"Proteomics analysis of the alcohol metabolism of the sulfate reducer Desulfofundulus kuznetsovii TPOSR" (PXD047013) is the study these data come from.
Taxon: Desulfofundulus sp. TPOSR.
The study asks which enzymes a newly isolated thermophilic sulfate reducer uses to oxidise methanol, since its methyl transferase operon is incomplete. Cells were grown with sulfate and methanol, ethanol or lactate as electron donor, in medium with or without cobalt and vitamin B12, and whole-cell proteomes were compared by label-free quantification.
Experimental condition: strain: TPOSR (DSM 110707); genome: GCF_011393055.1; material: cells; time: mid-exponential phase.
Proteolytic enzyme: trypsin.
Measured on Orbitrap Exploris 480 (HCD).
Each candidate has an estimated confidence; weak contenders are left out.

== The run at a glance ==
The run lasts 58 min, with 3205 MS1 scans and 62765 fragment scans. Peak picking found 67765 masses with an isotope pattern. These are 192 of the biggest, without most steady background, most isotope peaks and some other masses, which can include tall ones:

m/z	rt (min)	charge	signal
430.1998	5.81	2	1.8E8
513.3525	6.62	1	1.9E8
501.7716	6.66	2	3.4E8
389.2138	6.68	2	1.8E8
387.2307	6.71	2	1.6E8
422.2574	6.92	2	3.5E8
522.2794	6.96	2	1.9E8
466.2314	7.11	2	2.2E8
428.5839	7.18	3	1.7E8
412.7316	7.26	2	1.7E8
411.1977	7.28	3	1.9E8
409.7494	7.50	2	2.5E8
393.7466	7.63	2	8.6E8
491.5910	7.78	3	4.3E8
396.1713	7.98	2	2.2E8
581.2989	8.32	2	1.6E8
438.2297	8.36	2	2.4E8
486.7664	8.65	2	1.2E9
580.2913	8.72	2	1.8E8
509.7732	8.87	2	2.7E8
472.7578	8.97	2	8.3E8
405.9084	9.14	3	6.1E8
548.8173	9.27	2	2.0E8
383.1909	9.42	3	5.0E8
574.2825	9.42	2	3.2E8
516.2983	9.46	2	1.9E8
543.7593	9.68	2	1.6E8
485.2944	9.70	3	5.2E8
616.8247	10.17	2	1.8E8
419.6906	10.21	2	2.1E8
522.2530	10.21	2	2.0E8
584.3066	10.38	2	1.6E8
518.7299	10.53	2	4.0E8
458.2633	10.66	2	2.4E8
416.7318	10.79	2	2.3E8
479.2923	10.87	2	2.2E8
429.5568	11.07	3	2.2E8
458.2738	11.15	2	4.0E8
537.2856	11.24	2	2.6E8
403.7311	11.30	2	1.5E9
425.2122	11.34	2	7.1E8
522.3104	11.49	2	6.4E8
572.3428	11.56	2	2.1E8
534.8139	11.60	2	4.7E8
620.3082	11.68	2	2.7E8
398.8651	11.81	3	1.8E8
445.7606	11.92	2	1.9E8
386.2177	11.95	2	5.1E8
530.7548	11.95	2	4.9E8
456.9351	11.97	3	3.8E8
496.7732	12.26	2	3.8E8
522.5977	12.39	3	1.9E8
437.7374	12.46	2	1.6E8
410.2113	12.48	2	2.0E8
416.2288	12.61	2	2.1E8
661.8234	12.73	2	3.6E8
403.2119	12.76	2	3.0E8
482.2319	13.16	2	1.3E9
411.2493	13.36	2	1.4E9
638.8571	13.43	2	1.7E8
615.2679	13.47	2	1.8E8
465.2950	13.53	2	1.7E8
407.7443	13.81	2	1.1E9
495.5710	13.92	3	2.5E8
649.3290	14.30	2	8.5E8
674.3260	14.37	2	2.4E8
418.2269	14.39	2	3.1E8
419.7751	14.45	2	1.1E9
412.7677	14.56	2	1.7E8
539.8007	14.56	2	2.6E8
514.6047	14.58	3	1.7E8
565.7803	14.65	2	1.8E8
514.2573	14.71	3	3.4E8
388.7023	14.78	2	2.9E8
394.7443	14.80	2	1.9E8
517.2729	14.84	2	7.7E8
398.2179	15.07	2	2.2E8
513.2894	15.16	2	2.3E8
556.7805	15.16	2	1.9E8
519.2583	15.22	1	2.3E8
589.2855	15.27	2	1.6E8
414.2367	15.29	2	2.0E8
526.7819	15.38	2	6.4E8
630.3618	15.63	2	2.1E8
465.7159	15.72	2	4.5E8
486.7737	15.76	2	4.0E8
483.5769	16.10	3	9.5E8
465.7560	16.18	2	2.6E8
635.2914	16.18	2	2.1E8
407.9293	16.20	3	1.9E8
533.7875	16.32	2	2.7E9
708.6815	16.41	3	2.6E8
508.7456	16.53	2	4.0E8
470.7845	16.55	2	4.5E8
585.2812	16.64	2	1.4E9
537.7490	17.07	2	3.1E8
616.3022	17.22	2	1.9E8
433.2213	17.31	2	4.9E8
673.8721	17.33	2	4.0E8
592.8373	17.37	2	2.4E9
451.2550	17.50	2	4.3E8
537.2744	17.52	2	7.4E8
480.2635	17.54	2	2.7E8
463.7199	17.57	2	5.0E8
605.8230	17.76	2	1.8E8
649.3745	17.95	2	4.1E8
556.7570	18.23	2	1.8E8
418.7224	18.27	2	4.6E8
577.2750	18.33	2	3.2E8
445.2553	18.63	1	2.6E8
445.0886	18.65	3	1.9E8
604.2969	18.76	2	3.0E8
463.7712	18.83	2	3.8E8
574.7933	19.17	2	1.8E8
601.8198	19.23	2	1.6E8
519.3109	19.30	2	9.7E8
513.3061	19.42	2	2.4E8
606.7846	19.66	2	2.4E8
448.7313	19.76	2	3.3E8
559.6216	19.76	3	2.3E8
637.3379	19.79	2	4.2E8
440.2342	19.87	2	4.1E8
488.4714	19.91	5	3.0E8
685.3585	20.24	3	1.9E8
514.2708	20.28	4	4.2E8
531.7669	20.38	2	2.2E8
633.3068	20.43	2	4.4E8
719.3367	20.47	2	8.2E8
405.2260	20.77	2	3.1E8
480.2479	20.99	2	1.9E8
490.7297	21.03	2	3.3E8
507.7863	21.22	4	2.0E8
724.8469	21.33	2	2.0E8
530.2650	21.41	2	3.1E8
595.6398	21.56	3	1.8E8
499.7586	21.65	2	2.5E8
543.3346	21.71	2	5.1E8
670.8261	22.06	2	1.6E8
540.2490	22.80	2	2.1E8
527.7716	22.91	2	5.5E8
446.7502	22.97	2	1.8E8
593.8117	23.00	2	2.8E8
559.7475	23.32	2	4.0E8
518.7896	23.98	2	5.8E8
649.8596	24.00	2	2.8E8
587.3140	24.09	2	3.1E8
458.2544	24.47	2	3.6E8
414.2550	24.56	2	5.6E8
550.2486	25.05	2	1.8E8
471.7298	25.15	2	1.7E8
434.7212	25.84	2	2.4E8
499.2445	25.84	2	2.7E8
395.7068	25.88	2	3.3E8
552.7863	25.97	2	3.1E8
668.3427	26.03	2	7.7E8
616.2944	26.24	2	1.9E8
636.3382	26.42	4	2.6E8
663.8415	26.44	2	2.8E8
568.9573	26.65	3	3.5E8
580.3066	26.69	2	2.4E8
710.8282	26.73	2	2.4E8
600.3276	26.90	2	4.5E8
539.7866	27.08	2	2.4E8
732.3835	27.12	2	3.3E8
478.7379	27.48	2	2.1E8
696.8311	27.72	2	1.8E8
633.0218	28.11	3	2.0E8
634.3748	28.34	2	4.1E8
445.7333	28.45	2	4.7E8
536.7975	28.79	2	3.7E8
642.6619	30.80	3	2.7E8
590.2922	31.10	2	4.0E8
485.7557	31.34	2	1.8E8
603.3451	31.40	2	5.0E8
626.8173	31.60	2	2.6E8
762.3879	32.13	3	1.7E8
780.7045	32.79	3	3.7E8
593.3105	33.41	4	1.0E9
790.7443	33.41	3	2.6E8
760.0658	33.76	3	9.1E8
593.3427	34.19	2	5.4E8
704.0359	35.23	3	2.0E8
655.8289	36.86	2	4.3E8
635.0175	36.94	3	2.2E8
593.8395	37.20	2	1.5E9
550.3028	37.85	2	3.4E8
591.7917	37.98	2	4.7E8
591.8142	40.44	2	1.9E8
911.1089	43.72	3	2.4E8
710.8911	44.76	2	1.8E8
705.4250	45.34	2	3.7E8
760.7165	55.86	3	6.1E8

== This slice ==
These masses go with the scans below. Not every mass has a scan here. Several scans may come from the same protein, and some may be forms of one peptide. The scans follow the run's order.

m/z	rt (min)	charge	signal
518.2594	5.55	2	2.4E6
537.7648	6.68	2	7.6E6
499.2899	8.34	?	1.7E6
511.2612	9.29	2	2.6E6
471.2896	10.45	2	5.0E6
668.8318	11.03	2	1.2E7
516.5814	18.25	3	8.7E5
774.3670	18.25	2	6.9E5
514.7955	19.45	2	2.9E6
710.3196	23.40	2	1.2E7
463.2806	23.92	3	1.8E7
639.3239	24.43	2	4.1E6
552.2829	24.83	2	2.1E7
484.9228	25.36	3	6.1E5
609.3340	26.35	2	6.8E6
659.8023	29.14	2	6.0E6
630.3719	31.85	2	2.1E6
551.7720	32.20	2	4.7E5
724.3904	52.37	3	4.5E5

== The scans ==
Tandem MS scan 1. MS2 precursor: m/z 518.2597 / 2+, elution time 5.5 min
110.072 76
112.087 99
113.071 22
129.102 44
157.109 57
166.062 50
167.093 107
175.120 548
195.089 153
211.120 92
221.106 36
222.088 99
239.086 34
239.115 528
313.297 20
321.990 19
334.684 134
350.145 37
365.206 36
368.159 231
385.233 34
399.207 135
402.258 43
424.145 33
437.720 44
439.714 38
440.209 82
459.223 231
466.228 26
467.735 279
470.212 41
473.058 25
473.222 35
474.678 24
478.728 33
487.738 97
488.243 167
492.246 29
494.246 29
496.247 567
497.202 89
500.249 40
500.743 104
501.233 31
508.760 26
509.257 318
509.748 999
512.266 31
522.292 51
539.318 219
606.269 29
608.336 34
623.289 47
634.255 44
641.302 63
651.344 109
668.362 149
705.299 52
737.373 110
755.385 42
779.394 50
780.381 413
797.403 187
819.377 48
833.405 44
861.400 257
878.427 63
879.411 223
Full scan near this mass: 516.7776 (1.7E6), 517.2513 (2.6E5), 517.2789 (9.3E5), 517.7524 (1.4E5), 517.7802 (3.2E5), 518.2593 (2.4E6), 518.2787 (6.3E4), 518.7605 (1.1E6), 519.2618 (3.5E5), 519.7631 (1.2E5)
Explained peaks: y1 +R at 175.120; y3 +AR at 402.258; y4 +H at 539.318; y5 +E at 668.362; y5^2 at 334.684; y6 +E at 797.403; y6^2 at 399.207; y7^2 +H at 467.735; b2 +TH at 239.115; b3 +E at 368.159; b4 +E at 497.202; b5 +H at 634.255; b6 +A at 705.299; b7 +R at 861.400; y1-H2O at 157.109; y3-NH3 at 385.233; y4-NH3 at 522.292; y6-H2O at 779.394; y6-NH3 at 780.381; y7-NH3^2 at 459.223; b2-H2O at 221.106; b3-H2O at 350.145; a2 at 211.120; a5 at 606.269; a7 at 833.405; precursor-H2O^2 at 509.257; precursor-NH3^2 at 509.748; internal-HAR at 365.206; internal-EHAR at 494.246; imm(H) at 110.072; imm(R-NH3) at 112.087
Candidates, best first:
#1 THEEHARR, confident, 99%
Protein: Pyruvate kinase (SAMN02745219_02798, A0A1M6K6L6, Desulfofundulus thermosubterraneus)

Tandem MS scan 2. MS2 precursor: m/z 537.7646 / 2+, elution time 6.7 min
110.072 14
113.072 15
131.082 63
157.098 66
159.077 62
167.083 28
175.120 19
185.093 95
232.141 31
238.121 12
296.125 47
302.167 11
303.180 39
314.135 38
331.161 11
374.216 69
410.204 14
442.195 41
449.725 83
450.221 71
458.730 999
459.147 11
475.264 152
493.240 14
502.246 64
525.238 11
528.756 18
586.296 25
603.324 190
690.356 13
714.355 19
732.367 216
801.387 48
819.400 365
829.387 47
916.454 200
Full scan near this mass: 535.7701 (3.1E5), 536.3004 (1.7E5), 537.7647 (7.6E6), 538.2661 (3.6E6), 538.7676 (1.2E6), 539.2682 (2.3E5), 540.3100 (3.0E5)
Explained peaks: y1 +R at 175.120; y2 +G at 232.141; y3 +A at 303.180; y4 +A at 374.216; y5 +T at 475.264; y6 +Q at 603.324; y6^2 at 302.167; y7 +E at 732.367; y8 +S at 819.400; y8^2 at 410.204; y9 +P at 916.454; y9^2 at 458.730; y10^2 +S at 502.246; b2 +AS at 159.077; y6-NH3 at 586.296; y7-H2O at 714.355; y8-H2O at 801.387; y9-H2O^2 at 449.725; y9-NH3^2 at 450.221; y10-H2O^2 at 493.240; b3-H2O at 238.121; a2 at 131.082; precursor-H2O^2 at 528.756; internal-SP-CO at 157.098; internal-SP-H2O at 167.083; internal-SP at 185.093; internal-PSE-H2O at 296.125; internal-PSE at 314.135; internal-PSEQ at 442.195
Candidates, best first:
#1 ASPSEQTAAGR, confident, 99%
Protein: Tryptophan synthase beta chain (trpB, A0A1M6HEH4, Desulfofundulus thermosubterraneus)

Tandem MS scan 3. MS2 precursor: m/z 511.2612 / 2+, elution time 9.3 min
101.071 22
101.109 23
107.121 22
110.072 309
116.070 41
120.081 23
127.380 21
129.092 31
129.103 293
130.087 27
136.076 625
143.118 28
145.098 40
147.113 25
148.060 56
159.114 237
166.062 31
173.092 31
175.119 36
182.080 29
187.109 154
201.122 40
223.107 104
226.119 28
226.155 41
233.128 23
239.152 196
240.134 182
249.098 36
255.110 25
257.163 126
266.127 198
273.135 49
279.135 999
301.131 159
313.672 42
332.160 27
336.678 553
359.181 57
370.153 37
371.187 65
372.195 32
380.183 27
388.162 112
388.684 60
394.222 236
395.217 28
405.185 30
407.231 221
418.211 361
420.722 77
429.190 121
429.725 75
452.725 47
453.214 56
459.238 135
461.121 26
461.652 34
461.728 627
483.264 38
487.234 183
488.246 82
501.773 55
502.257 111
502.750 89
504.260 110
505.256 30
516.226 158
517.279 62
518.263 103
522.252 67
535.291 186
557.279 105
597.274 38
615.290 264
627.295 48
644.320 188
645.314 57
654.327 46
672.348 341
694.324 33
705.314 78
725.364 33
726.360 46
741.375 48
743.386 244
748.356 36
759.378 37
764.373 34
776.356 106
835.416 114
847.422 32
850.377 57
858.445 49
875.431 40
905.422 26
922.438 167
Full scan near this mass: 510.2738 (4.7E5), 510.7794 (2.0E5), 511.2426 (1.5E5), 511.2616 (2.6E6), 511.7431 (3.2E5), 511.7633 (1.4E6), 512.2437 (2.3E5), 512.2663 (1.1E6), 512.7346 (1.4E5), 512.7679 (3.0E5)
Explained peaks: y1 +Y at 182.080; y2 +P at 279.135; y3 +K at 407.231; y4 +Q at 535.291; y5 +H at 672.348; y5^2 at 336.678; y6 +Y at 835.416; y6^2 at 418.211; y7 +S at 922.438; y7^2 at 461.728; b2 +VS at 187.109; b4 +YH at 487.234; b5 +Q at 615.290; b6 +K at 743.386; b6^2 at 372.195; b7^2 +P at 420.722; y4-H2O at 517.279; y4-NH3 at 518.263; y7-NH3 at 905.422; y7-H2O^2 at 452.725; y7-NH3^2 at 453.214; b3-H2O at 332.160; b5-H2O at 597.274; b6-NH3 at 726.360; a2 at 159.114; a4 at 459.238; precursor-H2O^2 at 502.257; precursor-NH3^2 at 502.750; internal-KP at 226.155; internal-QK at 257.163; internal-HQ at 266.127; internal-YH-CO at 273.135; internal-YH at 301.131; internal-SYH-H2O at 370.153; internal-SYH at 388.162; internal-HQK at 394.222; internal-YHQ at 429.190; internal-SYHQ at 516.226; imm(Q) at 101.071; imm(K) at 101.109; imm(H) at 110.072; imm(Y) at 136.076
Candidates, best first:
#1 VSYHQKPY, confident, 99%
Protein: Tryptophan synthase beta chain (trpB, A0A1M6HEH4, Desulfofundulus thermosubterraneus)

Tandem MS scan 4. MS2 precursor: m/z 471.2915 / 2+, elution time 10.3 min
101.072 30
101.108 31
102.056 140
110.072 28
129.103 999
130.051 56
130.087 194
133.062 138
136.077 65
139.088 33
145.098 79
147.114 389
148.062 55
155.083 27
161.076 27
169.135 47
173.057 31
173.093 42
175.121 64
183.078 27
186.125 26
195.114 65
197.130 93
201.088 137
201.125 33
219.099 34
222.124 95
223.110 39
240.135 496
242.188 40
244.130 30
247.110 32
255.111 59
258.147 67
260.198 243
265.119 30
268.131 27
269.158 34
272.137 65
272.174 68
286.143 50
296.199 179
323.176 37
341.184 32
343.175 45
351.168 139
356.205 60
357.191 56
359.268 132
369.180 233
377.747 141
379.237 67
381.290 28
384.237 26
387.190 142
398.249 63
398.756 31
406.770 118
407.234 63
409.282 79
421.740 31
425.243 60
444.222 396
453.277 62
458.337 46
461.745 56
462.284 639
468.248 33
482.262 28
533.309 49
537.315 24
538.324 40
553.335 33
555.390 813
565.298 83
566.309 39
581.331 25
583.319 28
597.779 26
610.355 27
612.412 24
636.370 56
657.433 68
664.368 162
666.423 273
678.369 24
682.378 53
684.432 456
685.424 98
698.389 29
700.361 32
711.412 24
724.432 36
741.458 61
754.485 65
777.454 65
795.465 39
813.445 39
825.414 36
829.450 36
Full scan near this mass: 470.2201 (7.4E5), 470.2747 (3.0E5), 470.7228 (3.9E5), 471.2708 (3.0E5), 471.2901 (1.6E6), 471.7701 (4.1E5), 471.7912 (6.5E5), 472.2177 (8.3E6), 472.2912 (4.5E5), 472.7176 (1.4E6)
Explained peaks: y1 +K at 147.114; y2 +L at 260.198; y3 +V at 359.268; y4 +V at 458.337; y5 +P at 555.390; y6 +E at 684.432; y7^2 +K at 406.770; b2 +EK at 258.147; b3 +E at 387.190; b6 +PVV at 682.378; b7 +L at 795.465; y1-H2O at 129.103; y1-NH3 at 130.087; y2-H2O at 242.188; y6-H2O at 666.423; b2-H2O at 240.135; b3-H2O at 369.180; b5-H2O at 565.298; b6-H2O at 664.368; b7-H2O at 777.454; a1 at 102.056; precursor-H2O^2 at 462.284; internal-PV-CO at 169.135; internal-PV at 197.130; internal-PVV at 296.199; internal-PVVL at 409.282; internal-EPVV at 425.243; imm(K) at 101.108
Candidates, best first:
#1 EKEPVVLK, confident, 99%
Protein: Pyruvate kinase (SAMN02745219_02798, A0A1M6K6L6, Desulfofundulus thermosubterraneus)

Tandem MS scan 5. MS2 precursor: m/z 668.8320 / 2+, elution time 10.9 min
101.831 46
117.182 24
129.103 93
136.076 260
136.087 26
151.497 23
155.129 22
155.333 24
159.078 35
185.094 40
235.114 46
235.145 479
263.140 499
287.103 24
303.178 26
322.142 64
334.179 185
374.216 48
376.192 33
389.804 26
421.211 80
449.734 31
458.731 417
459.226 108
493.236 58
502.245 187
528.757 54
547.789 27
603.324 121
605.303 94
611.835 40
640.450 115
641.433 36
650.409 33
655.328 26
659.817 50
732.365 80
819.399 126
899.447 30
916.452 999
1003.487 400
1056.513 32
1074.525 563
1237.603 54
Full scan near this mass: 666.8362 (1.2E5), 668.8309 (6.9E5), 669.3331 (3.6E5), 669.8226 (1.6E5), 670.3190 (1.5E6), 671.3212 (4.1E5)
Against scan 2, this peptide measures about 262.13 Da heavier. The peaks in common include that scan's y3, y4, y6, y7, y8, y9, y9^2 and y10^2. Moved by the same mass: scan 2's b2 to 421.211 (b4 here).
Explained peaks: y3 +AGR at 303.178; y4 +A at 374.216; y6 +QT at 603.324; y7 +E at 732.365; y8 +S at 819.399; y9 +P at 916.452; y9^2 at 458.731; y10 +S at 1003.487; y10^2 at 502.245; y11 +A at 1074.525; y12 +Y at 1237.603; b2 +VY at 263.140; b3 +A at 334.179; b4 +S at 421.211; b6 +PS at 605.303; y10-H2O^2 at 493.236; y11-H2O at 1056.513; y11-H2O^2 at 528.757; a2 at 235.145; precursor-H2O^2 at 659.817; internal-AS at 159.078; internal-SP at 185.094; internal-YAS at 322.142; imm(Y) at 136.076
Candidates, best first:
#1 VYASPSEQTAAGR, confident, 99%
Protein: Tryptophan synthase beta chain (trpB, A0A1M6HEH4, Desulfofundulus thermosubterraneus)

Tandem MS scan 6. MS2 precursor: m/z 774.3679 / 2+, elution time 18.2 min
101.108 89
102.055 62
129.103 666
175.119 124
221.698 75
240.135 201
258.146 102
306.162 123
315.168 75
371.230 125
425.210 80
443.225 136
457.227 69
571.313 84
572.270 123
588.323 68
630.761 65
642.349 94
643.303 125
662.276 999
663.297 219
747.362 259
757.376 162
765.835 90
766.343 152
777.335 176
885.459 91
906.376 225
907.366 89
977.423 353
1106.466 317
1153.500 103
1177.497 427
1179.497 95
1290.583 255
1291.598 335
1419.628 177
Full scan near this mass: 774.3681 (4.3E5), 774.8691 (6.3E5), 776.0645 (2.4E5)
Explained peaks: y1 +R at 175.119; y2 +M at 306.162; y5 +PME at 663.297; y6 +N at 777.335; y7 +E at 906.376; y8 +A at 977.423; y9 +E at 1106.466; y10 +A at 1177.497; y11 +I at 1290.583; y12 +E at 1419.628; b2 +KE at 258.146; b3 +I at 371.230; b5 +AE at 571.313; b6 +A at 642.349; b8^2 +EN at 443.225; b2-H2O at 240.135; a1 at 101.108; imm(E) at 102.055; y11 13C at 1291.598
Candidates, best first:
#1 KEIAEAENPMEMR, confident, 99%
Protein: Propionyl-CoA carboxylase beta chain (SAMN02745219_00417, A0A1M6BJH0, Desulfofundulus thermosubterraneus)

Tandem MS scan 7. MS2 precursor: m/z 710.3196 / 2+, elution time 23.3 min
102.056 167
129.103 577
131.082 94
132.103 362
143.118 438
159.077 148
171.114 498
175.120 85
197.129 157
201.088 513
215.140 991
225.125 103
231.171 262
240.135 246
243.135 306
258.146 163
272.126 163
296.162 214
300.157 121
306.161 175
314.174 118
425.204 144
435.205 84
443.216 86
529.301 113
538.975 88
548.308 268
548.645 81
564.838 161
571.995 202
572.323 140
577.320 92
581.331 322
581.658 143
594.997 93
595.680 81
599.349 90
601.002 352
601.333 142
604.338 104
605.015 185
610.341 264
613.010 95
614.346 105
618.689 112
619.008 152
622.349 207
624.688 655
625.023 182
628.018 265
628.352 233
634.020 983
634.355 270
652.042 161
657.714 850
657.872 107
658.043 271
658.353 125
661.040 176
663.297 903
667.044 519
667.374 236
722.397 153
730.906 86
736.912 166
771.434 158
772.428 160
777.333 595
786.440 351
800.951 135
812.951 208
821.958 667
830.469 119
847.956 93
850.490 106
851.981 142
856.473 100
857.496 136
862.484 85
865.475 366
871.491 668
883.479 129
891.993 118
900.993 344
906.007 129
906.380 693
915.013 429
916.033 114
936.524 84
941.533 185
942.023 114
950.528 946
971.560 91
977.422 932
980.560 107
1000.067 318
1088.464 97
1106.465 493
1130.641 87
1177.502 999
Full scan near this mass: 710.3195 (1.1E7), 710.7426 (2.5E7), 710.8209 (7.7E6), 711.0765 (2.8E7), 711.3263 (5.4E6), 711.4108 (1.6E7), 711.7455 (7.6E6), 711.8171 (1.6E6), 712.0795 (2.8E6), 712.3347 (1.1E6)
Relative to scan 6, the neutral mass is about 128.10 Da lighter. Recurring here: that scan's y1, y2, y5, y6, y7, y8, y9 and y10. Shifted by that mass: that scan's b3 to 243.135 (b2 here), b5 to 443.216 (b4 here).
Explained peaks: y1 +R at 175.120; y2 +M at 306.161; y3 +E at 435.205; y5 +PM at 663.297; y6 +N at 777.333; y7 +E at 906.380; y8 +A at 977.422; y9 +E at 1106.465; y10 +A at 1177.502; b2 +EI at 243.135; b3 +A at 314.174; b4 +E at 443.216; y9-H2O at 1088.464; b2-H2O at 225.125; b3-H2O at 296.162; b4-H2O at 425.204; a1 at 102.056; a2 at 215.140; internal-AEA at 272.126
Candidates, best first:
#1 EIAEAENPMEMR, confident, 99%
Protein: Propionyl-CoA carboxylase beta chain (SAMN02745219_00417, A0A1M6BJH0, Desulfofundulus thermosubterraneus)

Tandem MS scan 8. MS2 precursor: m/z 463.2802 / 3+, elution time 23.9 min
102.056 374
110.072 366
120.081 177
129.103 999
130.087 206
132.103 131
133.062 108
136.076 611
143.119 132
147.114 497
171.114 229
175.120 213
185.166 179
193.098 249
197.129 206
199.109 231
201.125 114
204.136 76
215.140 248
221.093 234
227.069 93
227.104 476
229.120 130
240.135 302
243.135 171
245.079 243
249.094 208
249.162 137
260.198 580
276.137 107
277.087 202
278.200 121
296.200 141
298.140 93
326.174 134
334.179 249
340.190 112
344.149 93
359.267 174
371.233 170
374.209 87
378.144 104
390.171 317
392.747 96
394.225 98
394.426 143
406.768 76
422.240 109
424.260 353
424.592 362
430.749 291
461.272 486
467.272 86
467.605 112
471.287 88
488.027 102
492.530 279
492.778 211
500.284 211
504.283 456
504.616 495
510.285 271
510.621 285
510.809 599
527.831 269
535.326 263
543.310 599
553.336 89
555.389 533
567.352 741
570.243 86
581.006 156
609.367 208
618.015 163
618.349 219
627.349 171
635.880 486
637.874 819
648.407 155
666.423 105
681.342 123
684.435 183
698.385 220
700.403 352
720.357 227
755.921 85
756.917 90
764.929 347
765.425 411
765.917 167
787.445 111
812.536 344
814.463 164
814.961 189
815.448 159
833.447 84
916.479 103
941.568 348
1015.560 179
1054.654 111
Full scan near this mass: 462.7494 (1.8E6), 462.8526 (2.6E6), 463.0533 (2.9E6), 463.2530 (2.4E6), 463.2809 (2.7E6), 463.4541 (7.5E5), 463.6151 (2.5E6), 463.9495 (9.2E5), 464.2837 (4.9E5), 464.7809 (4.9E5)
Against scan 4, this peptide measures about 446.25 Da heavier. Shared peaks include scan 4's y1, y2, y3, y5, y6 and y7^2. Moved by the same mass: that scan's b3 to 833.447 (b7 here).
Explained peaks: y1 +K at 147.114; y2 +L at 260.198; y3 +V at 359.267; y5 +PV at 555.389; y5^2 at 278.200; y6 +E at 684.435; y7 +K at 812.536; y7^2 at 406.768; y8 +E at 941.568; y8^2 at 471.287; y9 +L at 1054.654; y9^2 at 527.831; y10^2 +Y at 609.367; y11^2 +G at 637.874; b2 +LG at 171.114; b3 +Y at 334.179; b7 at 833.447; y1-H2O at 129.103; y1-NH3 at 130.087; y6-H2O at 666.423; a2 at 143.119; internal-PVV at 296.200; internal-EPV at 326.174; internal-LEK at 371.233; imm(E) at 102.056; imm(Y) at 136.076
Candidates, best first:
#1 LGYLEKEPVVLK, confident, 99%
Protein: Pyruvate kinase (SAMN02745219_02798, A0A1M6K6L6, Desulfofundulus thermosubterraneus)

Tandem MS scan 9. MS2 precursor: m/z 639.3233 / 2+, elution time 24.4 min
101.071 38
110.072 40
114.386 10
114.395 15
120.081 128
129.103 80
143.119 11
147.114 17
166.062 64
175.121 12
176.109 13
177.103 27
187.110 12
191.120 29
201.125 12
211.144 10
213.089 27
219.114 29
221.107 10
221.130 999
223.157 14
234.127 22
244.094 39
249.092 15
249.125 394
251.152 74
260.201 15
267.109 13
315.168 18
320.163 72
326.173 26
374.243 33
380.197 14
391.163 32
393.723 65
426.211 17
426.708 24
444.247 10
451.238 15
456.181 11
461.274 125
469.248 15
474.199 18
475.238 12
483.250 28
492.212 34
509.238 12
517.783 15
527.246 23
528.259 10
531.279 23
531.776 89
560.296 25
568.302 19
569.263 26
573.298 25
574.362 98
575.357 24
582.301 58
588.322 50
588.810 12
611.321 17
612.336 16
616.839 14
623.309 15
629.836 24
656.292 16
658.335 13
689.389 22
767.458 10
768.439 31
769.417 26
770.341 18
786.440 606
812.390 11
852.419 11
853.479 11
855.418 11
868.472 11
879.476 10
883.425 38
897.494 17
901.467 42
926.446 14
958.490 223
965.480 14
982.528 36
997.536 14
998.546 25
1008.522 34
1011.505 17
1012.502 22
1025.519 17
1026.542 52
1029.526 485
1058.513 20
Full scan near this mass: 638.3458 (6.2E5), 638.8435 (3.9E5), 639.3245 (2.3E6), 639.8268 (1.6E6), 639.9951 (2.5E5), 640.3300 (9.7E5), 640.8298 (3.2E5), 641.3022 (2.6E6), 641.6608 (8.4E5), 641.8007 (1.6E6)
Explained peaks: y1 +K at 147.114; y2 +L at 260.201; y3 +N at 374.243; y4 +S at 461.274; y5 +I at 574.362; y6 +D at 689.389; y7 +P at 786.440; y7^2 at 393.723; y8 +D at 901.467; y8^2 at 451.238; y9 +G at 958.490; y10 +A at 1029.526; b2 +TF at 249.125; b3 +A at 320.163; b5 +GD at 492.212; y1-H2O at 129.103; y4-NH3 at 444.247; y7-NH3 at 769.417; y10-NH3 at 1012.502; b5-H2O at 474.199; a2 at 221.130; internal-FA-CO at 191.120; internal-IS at 201.125; internal-DP at 213.089; internal-FA at 219.114; internal-AGD at 244.094; internal-ISN at 315.168; internal-PDI at 326.173; internal-FAGD at 391.163; internal-PDISN at 527.246; imm(F) at 120.081
Candidates, best first:
#1 TFAGDPDISNLK, confident, 99%
Protein: Propionyl-CoA carboxylase beta chain (SAMN02745219_00417, A0A1M6BJH0, Desulfofundulus thermosubterraneus)

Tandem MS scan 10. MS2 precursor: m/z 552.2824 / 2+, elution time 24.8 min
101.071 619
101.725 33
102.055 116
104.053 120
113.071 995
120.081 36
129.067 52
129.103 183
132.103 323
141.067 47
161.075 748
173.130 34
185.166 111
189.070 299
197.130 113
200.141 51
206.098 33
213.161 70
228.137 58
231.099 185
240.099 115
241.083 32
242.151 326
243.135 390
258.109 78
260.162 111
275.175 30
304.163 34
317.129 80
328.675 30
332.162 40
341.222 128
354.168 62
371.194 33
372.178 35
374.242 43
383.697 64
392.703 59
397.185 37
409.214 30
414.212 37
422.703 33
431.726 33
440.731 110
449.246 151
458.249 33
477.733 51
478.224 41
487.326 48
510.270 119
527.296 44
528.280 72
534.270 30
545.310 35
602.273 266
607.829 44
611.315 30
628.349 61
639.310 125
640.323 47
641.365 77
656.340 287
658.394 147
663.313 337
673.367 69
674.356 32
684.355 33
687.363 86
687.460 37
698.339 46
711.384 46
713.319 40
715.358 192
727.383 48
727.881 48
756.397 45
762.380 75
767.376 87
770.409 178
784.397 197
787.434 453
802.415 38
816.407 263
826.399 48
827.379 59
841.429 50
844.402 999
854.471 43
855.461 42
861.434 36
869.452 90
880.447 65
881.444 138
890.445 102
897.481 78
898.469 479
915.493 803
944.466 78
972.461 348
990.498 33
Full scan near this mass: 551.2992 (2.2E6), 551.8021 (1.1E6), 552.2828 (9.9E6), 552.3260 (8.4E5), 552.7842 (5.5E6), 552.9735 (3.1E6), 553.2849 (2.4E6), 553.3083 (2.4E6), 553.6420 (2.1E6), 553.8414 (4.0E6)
Explained peaks: y1 +L at 132.103; y2 +Q at 260.162; y5 +RLE at 658.394; y6 +E at 787.434; y7 +Q at 915.493; y7^2 at 458.249; b2 +GM at 189.070; b3 +Q at 317.129; b5 +ER at 602.273; b6 +L at 715.358; b7 +E at 844.402; b7^2 at 422.703; b8 +Q at 972.461; y2-H2O at 242.151; y2-NH3 at 243.135; y3-H2O at 371.194; y3-NH3 at 372.178; y5-NH3 at 641.365; y6-NH3 at 770.409; y7-H2O at 897.481; y7-NH3 at 898.469; y7-H2O^2 at 449.246; b6-NH3 at 698.339; b7-H2O at 826.399; b7-NH3 at 827.379; b8-H2O^2 at 477.733; b8-NH3^2 at 478.224; a2 at 161.075; a6 at 687.363; a7 at 816.407; a8 at 944.466; internal-QE-H2O at 240.099; internal-QE at 258.109; internal-QER at 414.212; internal-QERL at 527.296; internal-ERLE at 528.280; imm(Q) at 101.071; imm(E) at 102.055; imm(M) at 104.053
Candidates, best first:
#1 GMQERLEQL, confident, 99%
Protein: Propionyl-CoA carboxylase beta chain (SAMN02745219_00417, A0A1M6BJH0, Desulfofundulus thermosubterraneus)

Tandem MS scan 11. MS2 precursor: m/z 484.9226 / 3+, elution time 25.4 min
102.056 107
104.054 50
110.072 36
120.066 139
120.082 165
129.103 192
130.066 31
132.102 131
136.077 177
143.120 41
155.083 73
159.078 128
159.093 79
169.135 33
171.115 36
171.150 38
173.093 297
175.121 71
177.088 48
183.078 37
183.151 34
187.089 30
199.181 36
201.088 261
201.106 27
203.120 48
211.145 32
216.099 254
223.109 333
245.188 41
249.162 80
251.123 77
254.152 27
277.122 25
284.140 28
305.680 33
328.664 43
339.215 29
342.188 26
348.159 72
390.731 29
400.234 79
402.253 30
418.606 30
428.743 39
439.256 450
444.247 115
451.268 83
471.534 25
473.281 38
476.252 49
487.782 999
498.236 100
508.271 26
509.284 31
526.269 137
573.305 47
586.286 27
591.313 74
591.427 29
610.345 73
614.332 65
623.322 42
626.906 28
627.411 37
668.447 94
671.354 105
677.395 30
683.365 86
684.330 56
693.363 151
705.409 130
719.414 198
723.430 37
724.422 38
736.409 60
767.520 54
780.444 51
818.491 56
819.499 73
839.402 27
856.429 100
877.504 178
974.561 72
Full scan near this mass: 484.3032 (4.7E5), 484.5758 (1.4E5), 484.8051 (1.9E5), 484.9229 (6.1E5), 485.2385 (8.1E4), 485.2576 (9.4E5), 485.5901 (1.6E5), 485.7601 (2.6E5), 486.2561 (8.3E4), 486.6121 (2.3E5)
Explained peaks: y1 +R at 175.121; y4 +GGL at 402.253; y5 +A at 473.281; y6 +H at 610.345; y6^2 at 305.680; y7 +I at 723.430; y8 +G at 780.444; y8^2 at 390.731; y9 +P at 877.504; y9^2 at 439.256; y10 +P at 974.561; y10^2 at 487.782; b2 +AE at 201.088; b3 +F at 348.159; b2-H2O at 183.078; a2 at 173.093; imm(E) at 102.056; imm(M) at 104.054; imm(H) at 110.072; imm(F) at 120.082
Candidates, best first:
#1 AEFMPPGIHAGGLR, confident, 99%
Protein: Tryptophan synthase beta chain (trpB, A0A1M6HEH4, Desulfofundulus thermosubterraneus)

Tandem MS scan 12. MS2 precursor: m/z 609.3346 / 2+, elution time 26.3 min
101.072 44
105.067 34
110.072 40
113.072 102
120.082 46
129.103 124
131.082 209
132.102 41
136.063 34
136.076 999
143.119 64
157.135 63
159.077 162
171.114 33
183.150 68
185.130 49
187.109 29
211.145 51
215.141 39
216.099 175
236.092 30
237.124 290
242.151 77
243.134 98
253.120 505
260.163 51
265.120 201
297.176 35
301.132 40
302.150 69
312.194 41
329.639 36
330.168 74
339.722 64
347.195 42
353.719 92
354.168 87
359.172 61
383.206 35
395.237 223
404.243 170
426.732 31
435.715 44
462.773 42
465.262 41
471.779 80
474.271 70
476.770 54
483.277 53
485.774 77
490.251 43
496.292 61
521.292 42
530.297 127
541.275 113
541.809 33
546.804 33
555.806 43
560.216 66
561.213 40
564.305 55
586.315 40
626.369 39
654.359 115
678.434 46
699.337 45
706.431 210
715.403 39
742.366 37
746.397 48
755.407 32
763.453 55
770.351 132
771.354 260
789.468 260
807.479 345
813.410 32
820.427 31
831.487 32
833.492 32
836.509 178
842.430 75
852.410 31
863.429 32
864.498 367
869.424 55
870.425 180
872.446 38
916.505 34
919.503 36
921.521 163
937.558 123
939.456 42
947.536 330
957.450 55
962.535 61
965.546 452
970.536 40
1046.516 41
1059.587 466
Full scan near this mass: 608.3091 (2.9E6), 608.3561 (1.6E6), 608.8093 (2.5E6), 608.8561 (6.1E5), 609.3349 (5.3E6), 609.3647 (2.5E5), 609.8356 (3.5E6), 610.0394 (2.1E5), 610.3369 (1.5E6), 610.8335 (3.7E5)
Explained peaks: y2 +YA at 253.120; y3 +T at 354.168; y5 +PI at 564.305; y7 +RL at 833.492; y8 +E at 962.535; y9 +P at 1059.587; y9^2 at 530.297; b2 +GT at 159.077; b5 +PER at 541.275; b6 +L at 654.359; b8 +PI at 864.498; b9 +T at 965.546; b9^2 at 483.277; y9-H2O^2 at 521.292; b9-H2O at 947.536; b9-H2O^2 at 474.271; b10-H2O^2 at 555.806; a2 at 131.082; a6 at 626.369; internal-LP-CO at 183.150; internal-LP at 211.145; internal-IT at 215.141; internal-TY-CO at 237.124; internal-TY at 265.120; internal-PIT at 312.194; internal-PER at 383.206; internal-PERL at 496.292; internal-PERLPI at 706.431; imm(Y) at 136.076
Candidates, best first:
#1 GTPERLPITYA, confident, 99%
Protein: Pyruvate kinase (SAMN02745219_02798, A0A1M6K6L6, Desulfofundulus thermosubterraneus)

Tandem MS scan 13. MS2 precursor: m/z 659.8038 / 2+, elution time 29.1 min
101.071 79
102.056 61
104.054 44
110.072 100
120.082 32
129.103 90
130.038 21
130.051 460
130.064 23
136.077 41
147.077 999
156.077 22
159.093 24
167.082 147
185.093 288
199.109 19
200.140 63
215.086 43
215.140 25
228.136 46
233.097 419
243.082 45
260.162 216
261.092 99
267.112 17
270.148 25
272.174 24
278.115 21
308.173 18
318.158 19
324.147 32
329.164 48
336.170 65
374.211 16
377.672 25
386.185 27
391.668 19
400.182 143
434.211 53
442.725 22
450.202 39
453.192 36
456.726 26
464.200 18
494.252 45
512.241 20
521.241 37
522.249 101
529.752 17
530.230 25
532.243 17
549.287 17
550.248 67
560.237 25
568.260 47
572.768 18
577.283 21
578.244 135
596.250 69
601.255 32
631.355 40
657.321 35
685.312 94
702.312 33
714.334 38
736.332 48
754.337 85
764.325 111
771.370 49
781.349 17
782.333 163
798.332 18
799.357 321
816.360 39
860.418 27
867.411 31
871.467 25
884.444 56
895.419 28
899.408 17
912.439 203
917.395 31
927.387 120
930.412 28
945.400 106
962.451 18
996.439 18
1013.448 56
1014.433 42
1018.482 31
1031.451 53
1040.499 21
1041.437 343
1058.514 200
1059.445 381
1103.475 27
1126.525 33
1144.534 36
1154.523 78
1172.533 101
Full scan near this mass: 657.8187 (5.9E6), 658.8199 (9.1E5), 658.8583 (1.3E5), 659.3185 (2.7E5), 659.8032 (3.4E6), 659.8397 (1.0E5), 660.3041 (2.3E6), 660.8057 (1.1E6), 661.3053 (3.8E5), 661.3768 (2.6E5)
Explained peaks: y1 +Q at 147.077; y2 +I at 260.162; y3 +N at 374.211; y6 +HWY at 860.418; y8 +PT at 1058.514; y8^2 at 529.752; b2 +EM at 261.092; b5 +PTH at 596.250; b6 +W at 782.333; b6^2 at 391.668; b7 +Y at 945.400; b8 +N at 1059.445; b8^2 at 530.230; b9 +I at 1172.533; y1-NH3 at 130.051; y8-H2O at 1040.499; y8-NH3^2 at 521.241; b2-H2O at 243.082; b5-H2O at 578.244; b6-H2O at 764.325; b7-H2O at 927.387; b7-H2O^2 at 464.200; b8-H2O at 1041.437; b9-H2O at 1154.523; a1 at 102.056; a2 at 233.097; a5 at 568.260; a6 at 754.337; a8 at 1031.451; a9 at 1144.534; internal-PT at 199.109; internal-NI-CO at 200.140; internal-NI at 228.136; internal-YN at 278.115; internal-PTH-H2O at 318.158; internal-HW at 324.147; internal-PTH at 336.170; internal-PTHW at 522.249; internal-WYNI at 577.283; internal-HWYN at 601.255; internal-PTHWY at 685.312; internal-PTHWYN at 799.357; imm(Q) at 101.071; imm(M) at 104.054; imm(H) at 110.072; imm(Y) at 136.077; imm(W) at 159.093
Candidates, best first:
#1 EMPTHWYNIQ, confident, 99%
Protein: Tryptophan synthase beta chain (trpB, A0A1M6HEH4, Desulfofundulus thermosubterraneus)

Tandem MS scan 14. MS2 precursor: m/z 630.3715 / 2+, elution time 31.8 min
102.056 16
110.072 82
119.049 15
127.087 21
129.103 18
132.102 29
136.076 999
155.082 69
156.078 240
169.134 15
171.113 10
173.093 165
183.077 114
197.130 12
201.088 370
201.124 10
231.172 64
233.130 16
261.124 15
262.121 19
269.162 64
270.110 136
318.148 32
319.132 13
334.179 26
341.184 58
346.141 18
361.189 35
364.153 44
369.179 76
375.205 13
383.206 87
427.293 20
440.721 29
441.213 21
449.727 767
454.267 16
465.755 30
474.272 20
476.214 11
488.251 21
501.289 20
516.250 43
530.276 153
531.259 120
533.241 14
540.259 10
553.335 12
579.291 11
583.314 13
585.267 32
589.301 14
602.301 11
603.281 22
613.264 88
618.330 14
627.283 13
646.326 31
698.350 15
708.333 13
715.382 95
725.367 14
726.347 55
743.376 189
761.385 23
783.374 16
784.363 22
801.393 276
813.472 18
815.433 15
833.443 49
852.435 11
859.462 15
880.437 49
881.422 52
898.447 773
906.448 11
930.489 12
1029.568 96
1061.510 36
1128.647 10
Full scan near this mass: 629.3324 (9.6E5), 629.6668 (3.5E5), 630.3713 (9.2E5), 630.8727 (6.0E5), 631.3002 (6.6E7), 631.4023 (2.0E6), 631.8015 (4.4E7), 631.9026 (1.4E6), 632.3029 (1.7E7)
Compared with scan 8, the neutral mass is about 128.09 Da lighter. The peaks in common include scan 8's b2, b3 and b7. Shifted by that mass: scan 8's y2 to 132.102 (y1 here), y3 to 231.172 (y2 here), y5 to 427.293 (y4 here), y8 to 813.472 (y7 here).
Explained peaks: y1 +L at 132.102; y2 +V at 231.172; y4 +PV at 427.293; y7 +EKE at 813.472; b2 +LG at 171.113; b3 +Y at 334.179; b7 at 833.443; b8 +P at 930.489; b8^2 at 465.755; b9 +V at 1029.568; b10 +V at 1128.647; b7-H2O at 815.433; internal-KEPV at 454.267; imm(E) at 102.056; imm(Y) at 136.076
Candidates, best first:
#1 LGYLEKEPVVL, likely, 65%
Protein: Pyruvate kinase (SAMN02745219_02798, A0A1M6K6L6, Desulfofundulus thermosubterraneus), if the peptide is right

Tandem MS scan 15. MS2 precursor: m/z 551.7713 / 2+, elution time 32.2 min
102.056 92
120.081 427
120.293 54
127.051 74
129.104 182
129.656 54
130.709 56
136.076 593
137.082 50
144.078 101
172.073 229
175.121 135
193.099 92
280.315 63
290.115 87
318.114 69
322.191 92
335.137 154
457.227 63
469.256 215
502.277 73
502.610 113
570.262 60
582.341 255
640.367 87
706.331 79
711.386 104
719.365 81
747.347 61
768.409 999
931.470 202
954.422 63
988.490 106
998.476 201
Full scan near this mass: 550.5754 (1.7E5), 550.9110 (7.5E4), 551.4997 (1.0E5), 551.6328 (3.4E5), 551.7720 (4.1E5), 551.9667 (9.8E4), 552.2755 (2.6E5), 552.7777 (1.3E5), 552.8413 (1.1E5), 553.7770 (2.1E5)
Explained peaks: y1 +R at 175.121; y2 +F at 322.191; y3 +F at 469.256; y4 +I at 582.341; y5 +E at 711.386; y6 +G at 768.409; y7 +Y at 931.470; y8 +G at 988.490; b2 +NG at 172.073; b3 +Y at 335.137; y7-H2O^2 at 457.227; b3-NH3 at 318.114; a2 at 144.078; imm(E) at 102.056; imm(F) at 120.081; imm(Y) at 136.076
Candidates, best first:
#1 NGYGEIFFR, confident, 99%
Protein: Propionyl-CoA carboxylase beta chain (SAMN02745219_00417, A0A1M6BJH0, Desulfofundulus thermosubterraneus)

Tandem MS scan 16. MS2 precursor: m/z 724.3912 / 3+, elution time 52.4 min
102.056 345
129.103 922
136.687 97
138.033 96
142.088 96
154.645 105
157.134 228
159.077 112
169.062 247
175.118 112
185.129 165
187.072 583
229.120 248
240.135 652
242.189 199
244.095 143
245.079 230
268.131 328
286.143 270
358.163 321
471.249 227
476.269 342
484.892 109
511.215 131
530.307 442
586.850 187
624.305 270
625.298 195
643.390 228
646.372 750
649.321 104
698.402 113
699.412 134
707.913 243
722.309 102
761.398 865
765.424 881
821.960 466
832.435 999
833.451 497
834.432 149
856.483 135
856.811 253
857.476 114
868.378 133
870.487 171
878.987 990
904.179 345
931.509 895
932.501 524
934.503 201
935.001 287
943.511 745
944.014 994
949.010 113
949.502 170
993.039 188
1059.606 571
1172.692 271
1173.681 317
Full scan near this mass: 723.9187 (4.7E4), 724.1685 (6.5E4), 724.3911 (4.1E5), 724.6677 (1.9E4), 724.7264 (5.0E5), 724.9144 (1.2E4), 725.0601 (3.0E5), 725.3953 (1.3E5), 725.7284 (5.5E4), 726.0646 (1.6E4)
Explained peaks: y1 +R at 175.118; y4 +MVA at 476.269; y6 +GI at 646.372; y7 +D at 761.398; y8 +A at 832.435; y9 +V at 931.509; y10 +K at 1059.606; y10^2 at 530.307; y11 +I at 1172.692; y11^2 at 586.850; y12^2 +I at 643.390; y13^2 +E at 707.913; y14^2 +D at 765.424; y15^2 +L at 821.960; y16^2 +N at 878.987; y17^2 +E at 943.511; y18^2 +V at 993.039; b2 +EG at 187.072; b3 +V at 286.143; y16-NH3^2 at 870.487; y17-H2O^2 at 934.503; y17-NH3^2 at 935.001; b2-H2O at 169.062; b3-H2O at 268.131; b5-H2O at 511.215; b6-H2O at 624.305; b6-NH3 at 625.298; b8-H2O at 868.378; a1 at 102.056; a2 at 159.077; internal-VE at 229.120; internal-IK at 242.189; internal-EN at 244.095; internal-DE at 245.079; internal-LDE at 358.163; internal-LDEI at 471.249; y17^2 13C at 944.014
Candidates, best first:
#1 EGVENLDEIIKVADGIMVAR, confident, 99%
Protein: Pyruvate kinase (SAMN02745219_02798, A0A1M6K6L6, Desulfofundulus thermosubterraneus)

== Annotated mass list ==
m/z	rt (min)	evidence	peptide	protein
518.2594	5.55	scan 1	THEEHARR	Pyruvate kinase (A0A1M6K6L6)
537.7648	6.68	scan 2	ASPSEQTAAGR	trpB
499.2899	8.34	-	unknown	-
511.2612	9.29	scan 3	VSYHQKPY	trpB
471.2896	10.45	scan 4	EKEPVVLK	Pyruvate kinase (A0A1M6K6L6)
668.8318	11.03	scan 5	VYASPSEQTAAGR	trpB
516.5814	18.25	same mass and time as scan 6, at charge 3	KEIAEAENPMEMR	Propionyl-CoA carboxylase beta chain (A0A1M6BJH0)
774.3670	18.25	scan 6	KEIAEAENPMEMR	Propionyl-CoA carboxylase beta chain (A0A1M6BJH0)
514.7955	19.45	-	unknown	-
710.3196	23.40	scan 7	EIAEAENPMEMR	Propionyl-CoA carboxylase beta chain (A0A1M6BJH0)
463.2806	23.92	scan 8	LGYLEKEPVVLK	Pyruvate kinase (A0A1M6K6L6)
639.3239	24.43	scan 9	TFAGDPDISNLK	Propionyl-CoA carboxylase beta chain (A0A1M6BJH0)
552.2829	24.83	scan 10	GMQERLEQL	Propionyl-CoA carboxylase beta chain (A0A1M6BJH0)
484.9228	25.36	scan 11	AEFMPPGIHAGGLR	trpB
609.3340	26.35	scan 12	GTPERLPITYA	Pyruvate kinase (A0A1M6K6L6)
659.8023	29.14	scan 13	EMPTHWYNIQ	trpB
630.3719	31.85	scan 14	LGYLEKEPVVL (uncertain)	Pyruvate kinase (A0A1M6K6L6), if the peptide is right
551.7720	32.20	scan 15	NGYGEIFFR	Propionyl-CoA carboxylase beta chain (A0A1M6BJH0)
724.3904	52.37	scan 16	EGVENLDEIIKVADGIMVAR	Pyruvate kinase (A0A1M6K6L6)

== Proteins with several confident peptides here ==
- Scans 1, 4, 8, 12 and 16: 5 peptides of Pyruvate kinase (SAMN02745219_02798, A0A1M6K6L6, Desulfofundulus thermosubterraneus). These scans cover residues 39-46, 74-85, 99-109 and 222-241 of its 583 residues. Scan 14 may belong here too.
- Scans 2, 3, 5, 11 and 13: 5 peptides of Tryptophan synthase beta chain (trpB, A0A1M6HEH4, Desulfofundulus thermosubterraneus). These scans cover residues 12-21, 162-169, 181-193 and 326-339 of its 454 residues.
- Scans 6, 7, 9, 10 and 15: 5 peptides of Propionyl-CoA carboxylase beta chain (SAMN02745219_00417, A0A1M6BJH0, Desulfofundulus thermosubterraneus). These scans cover residues 2-10, 55-66, 139-147 and 439-451 of its 511 residues.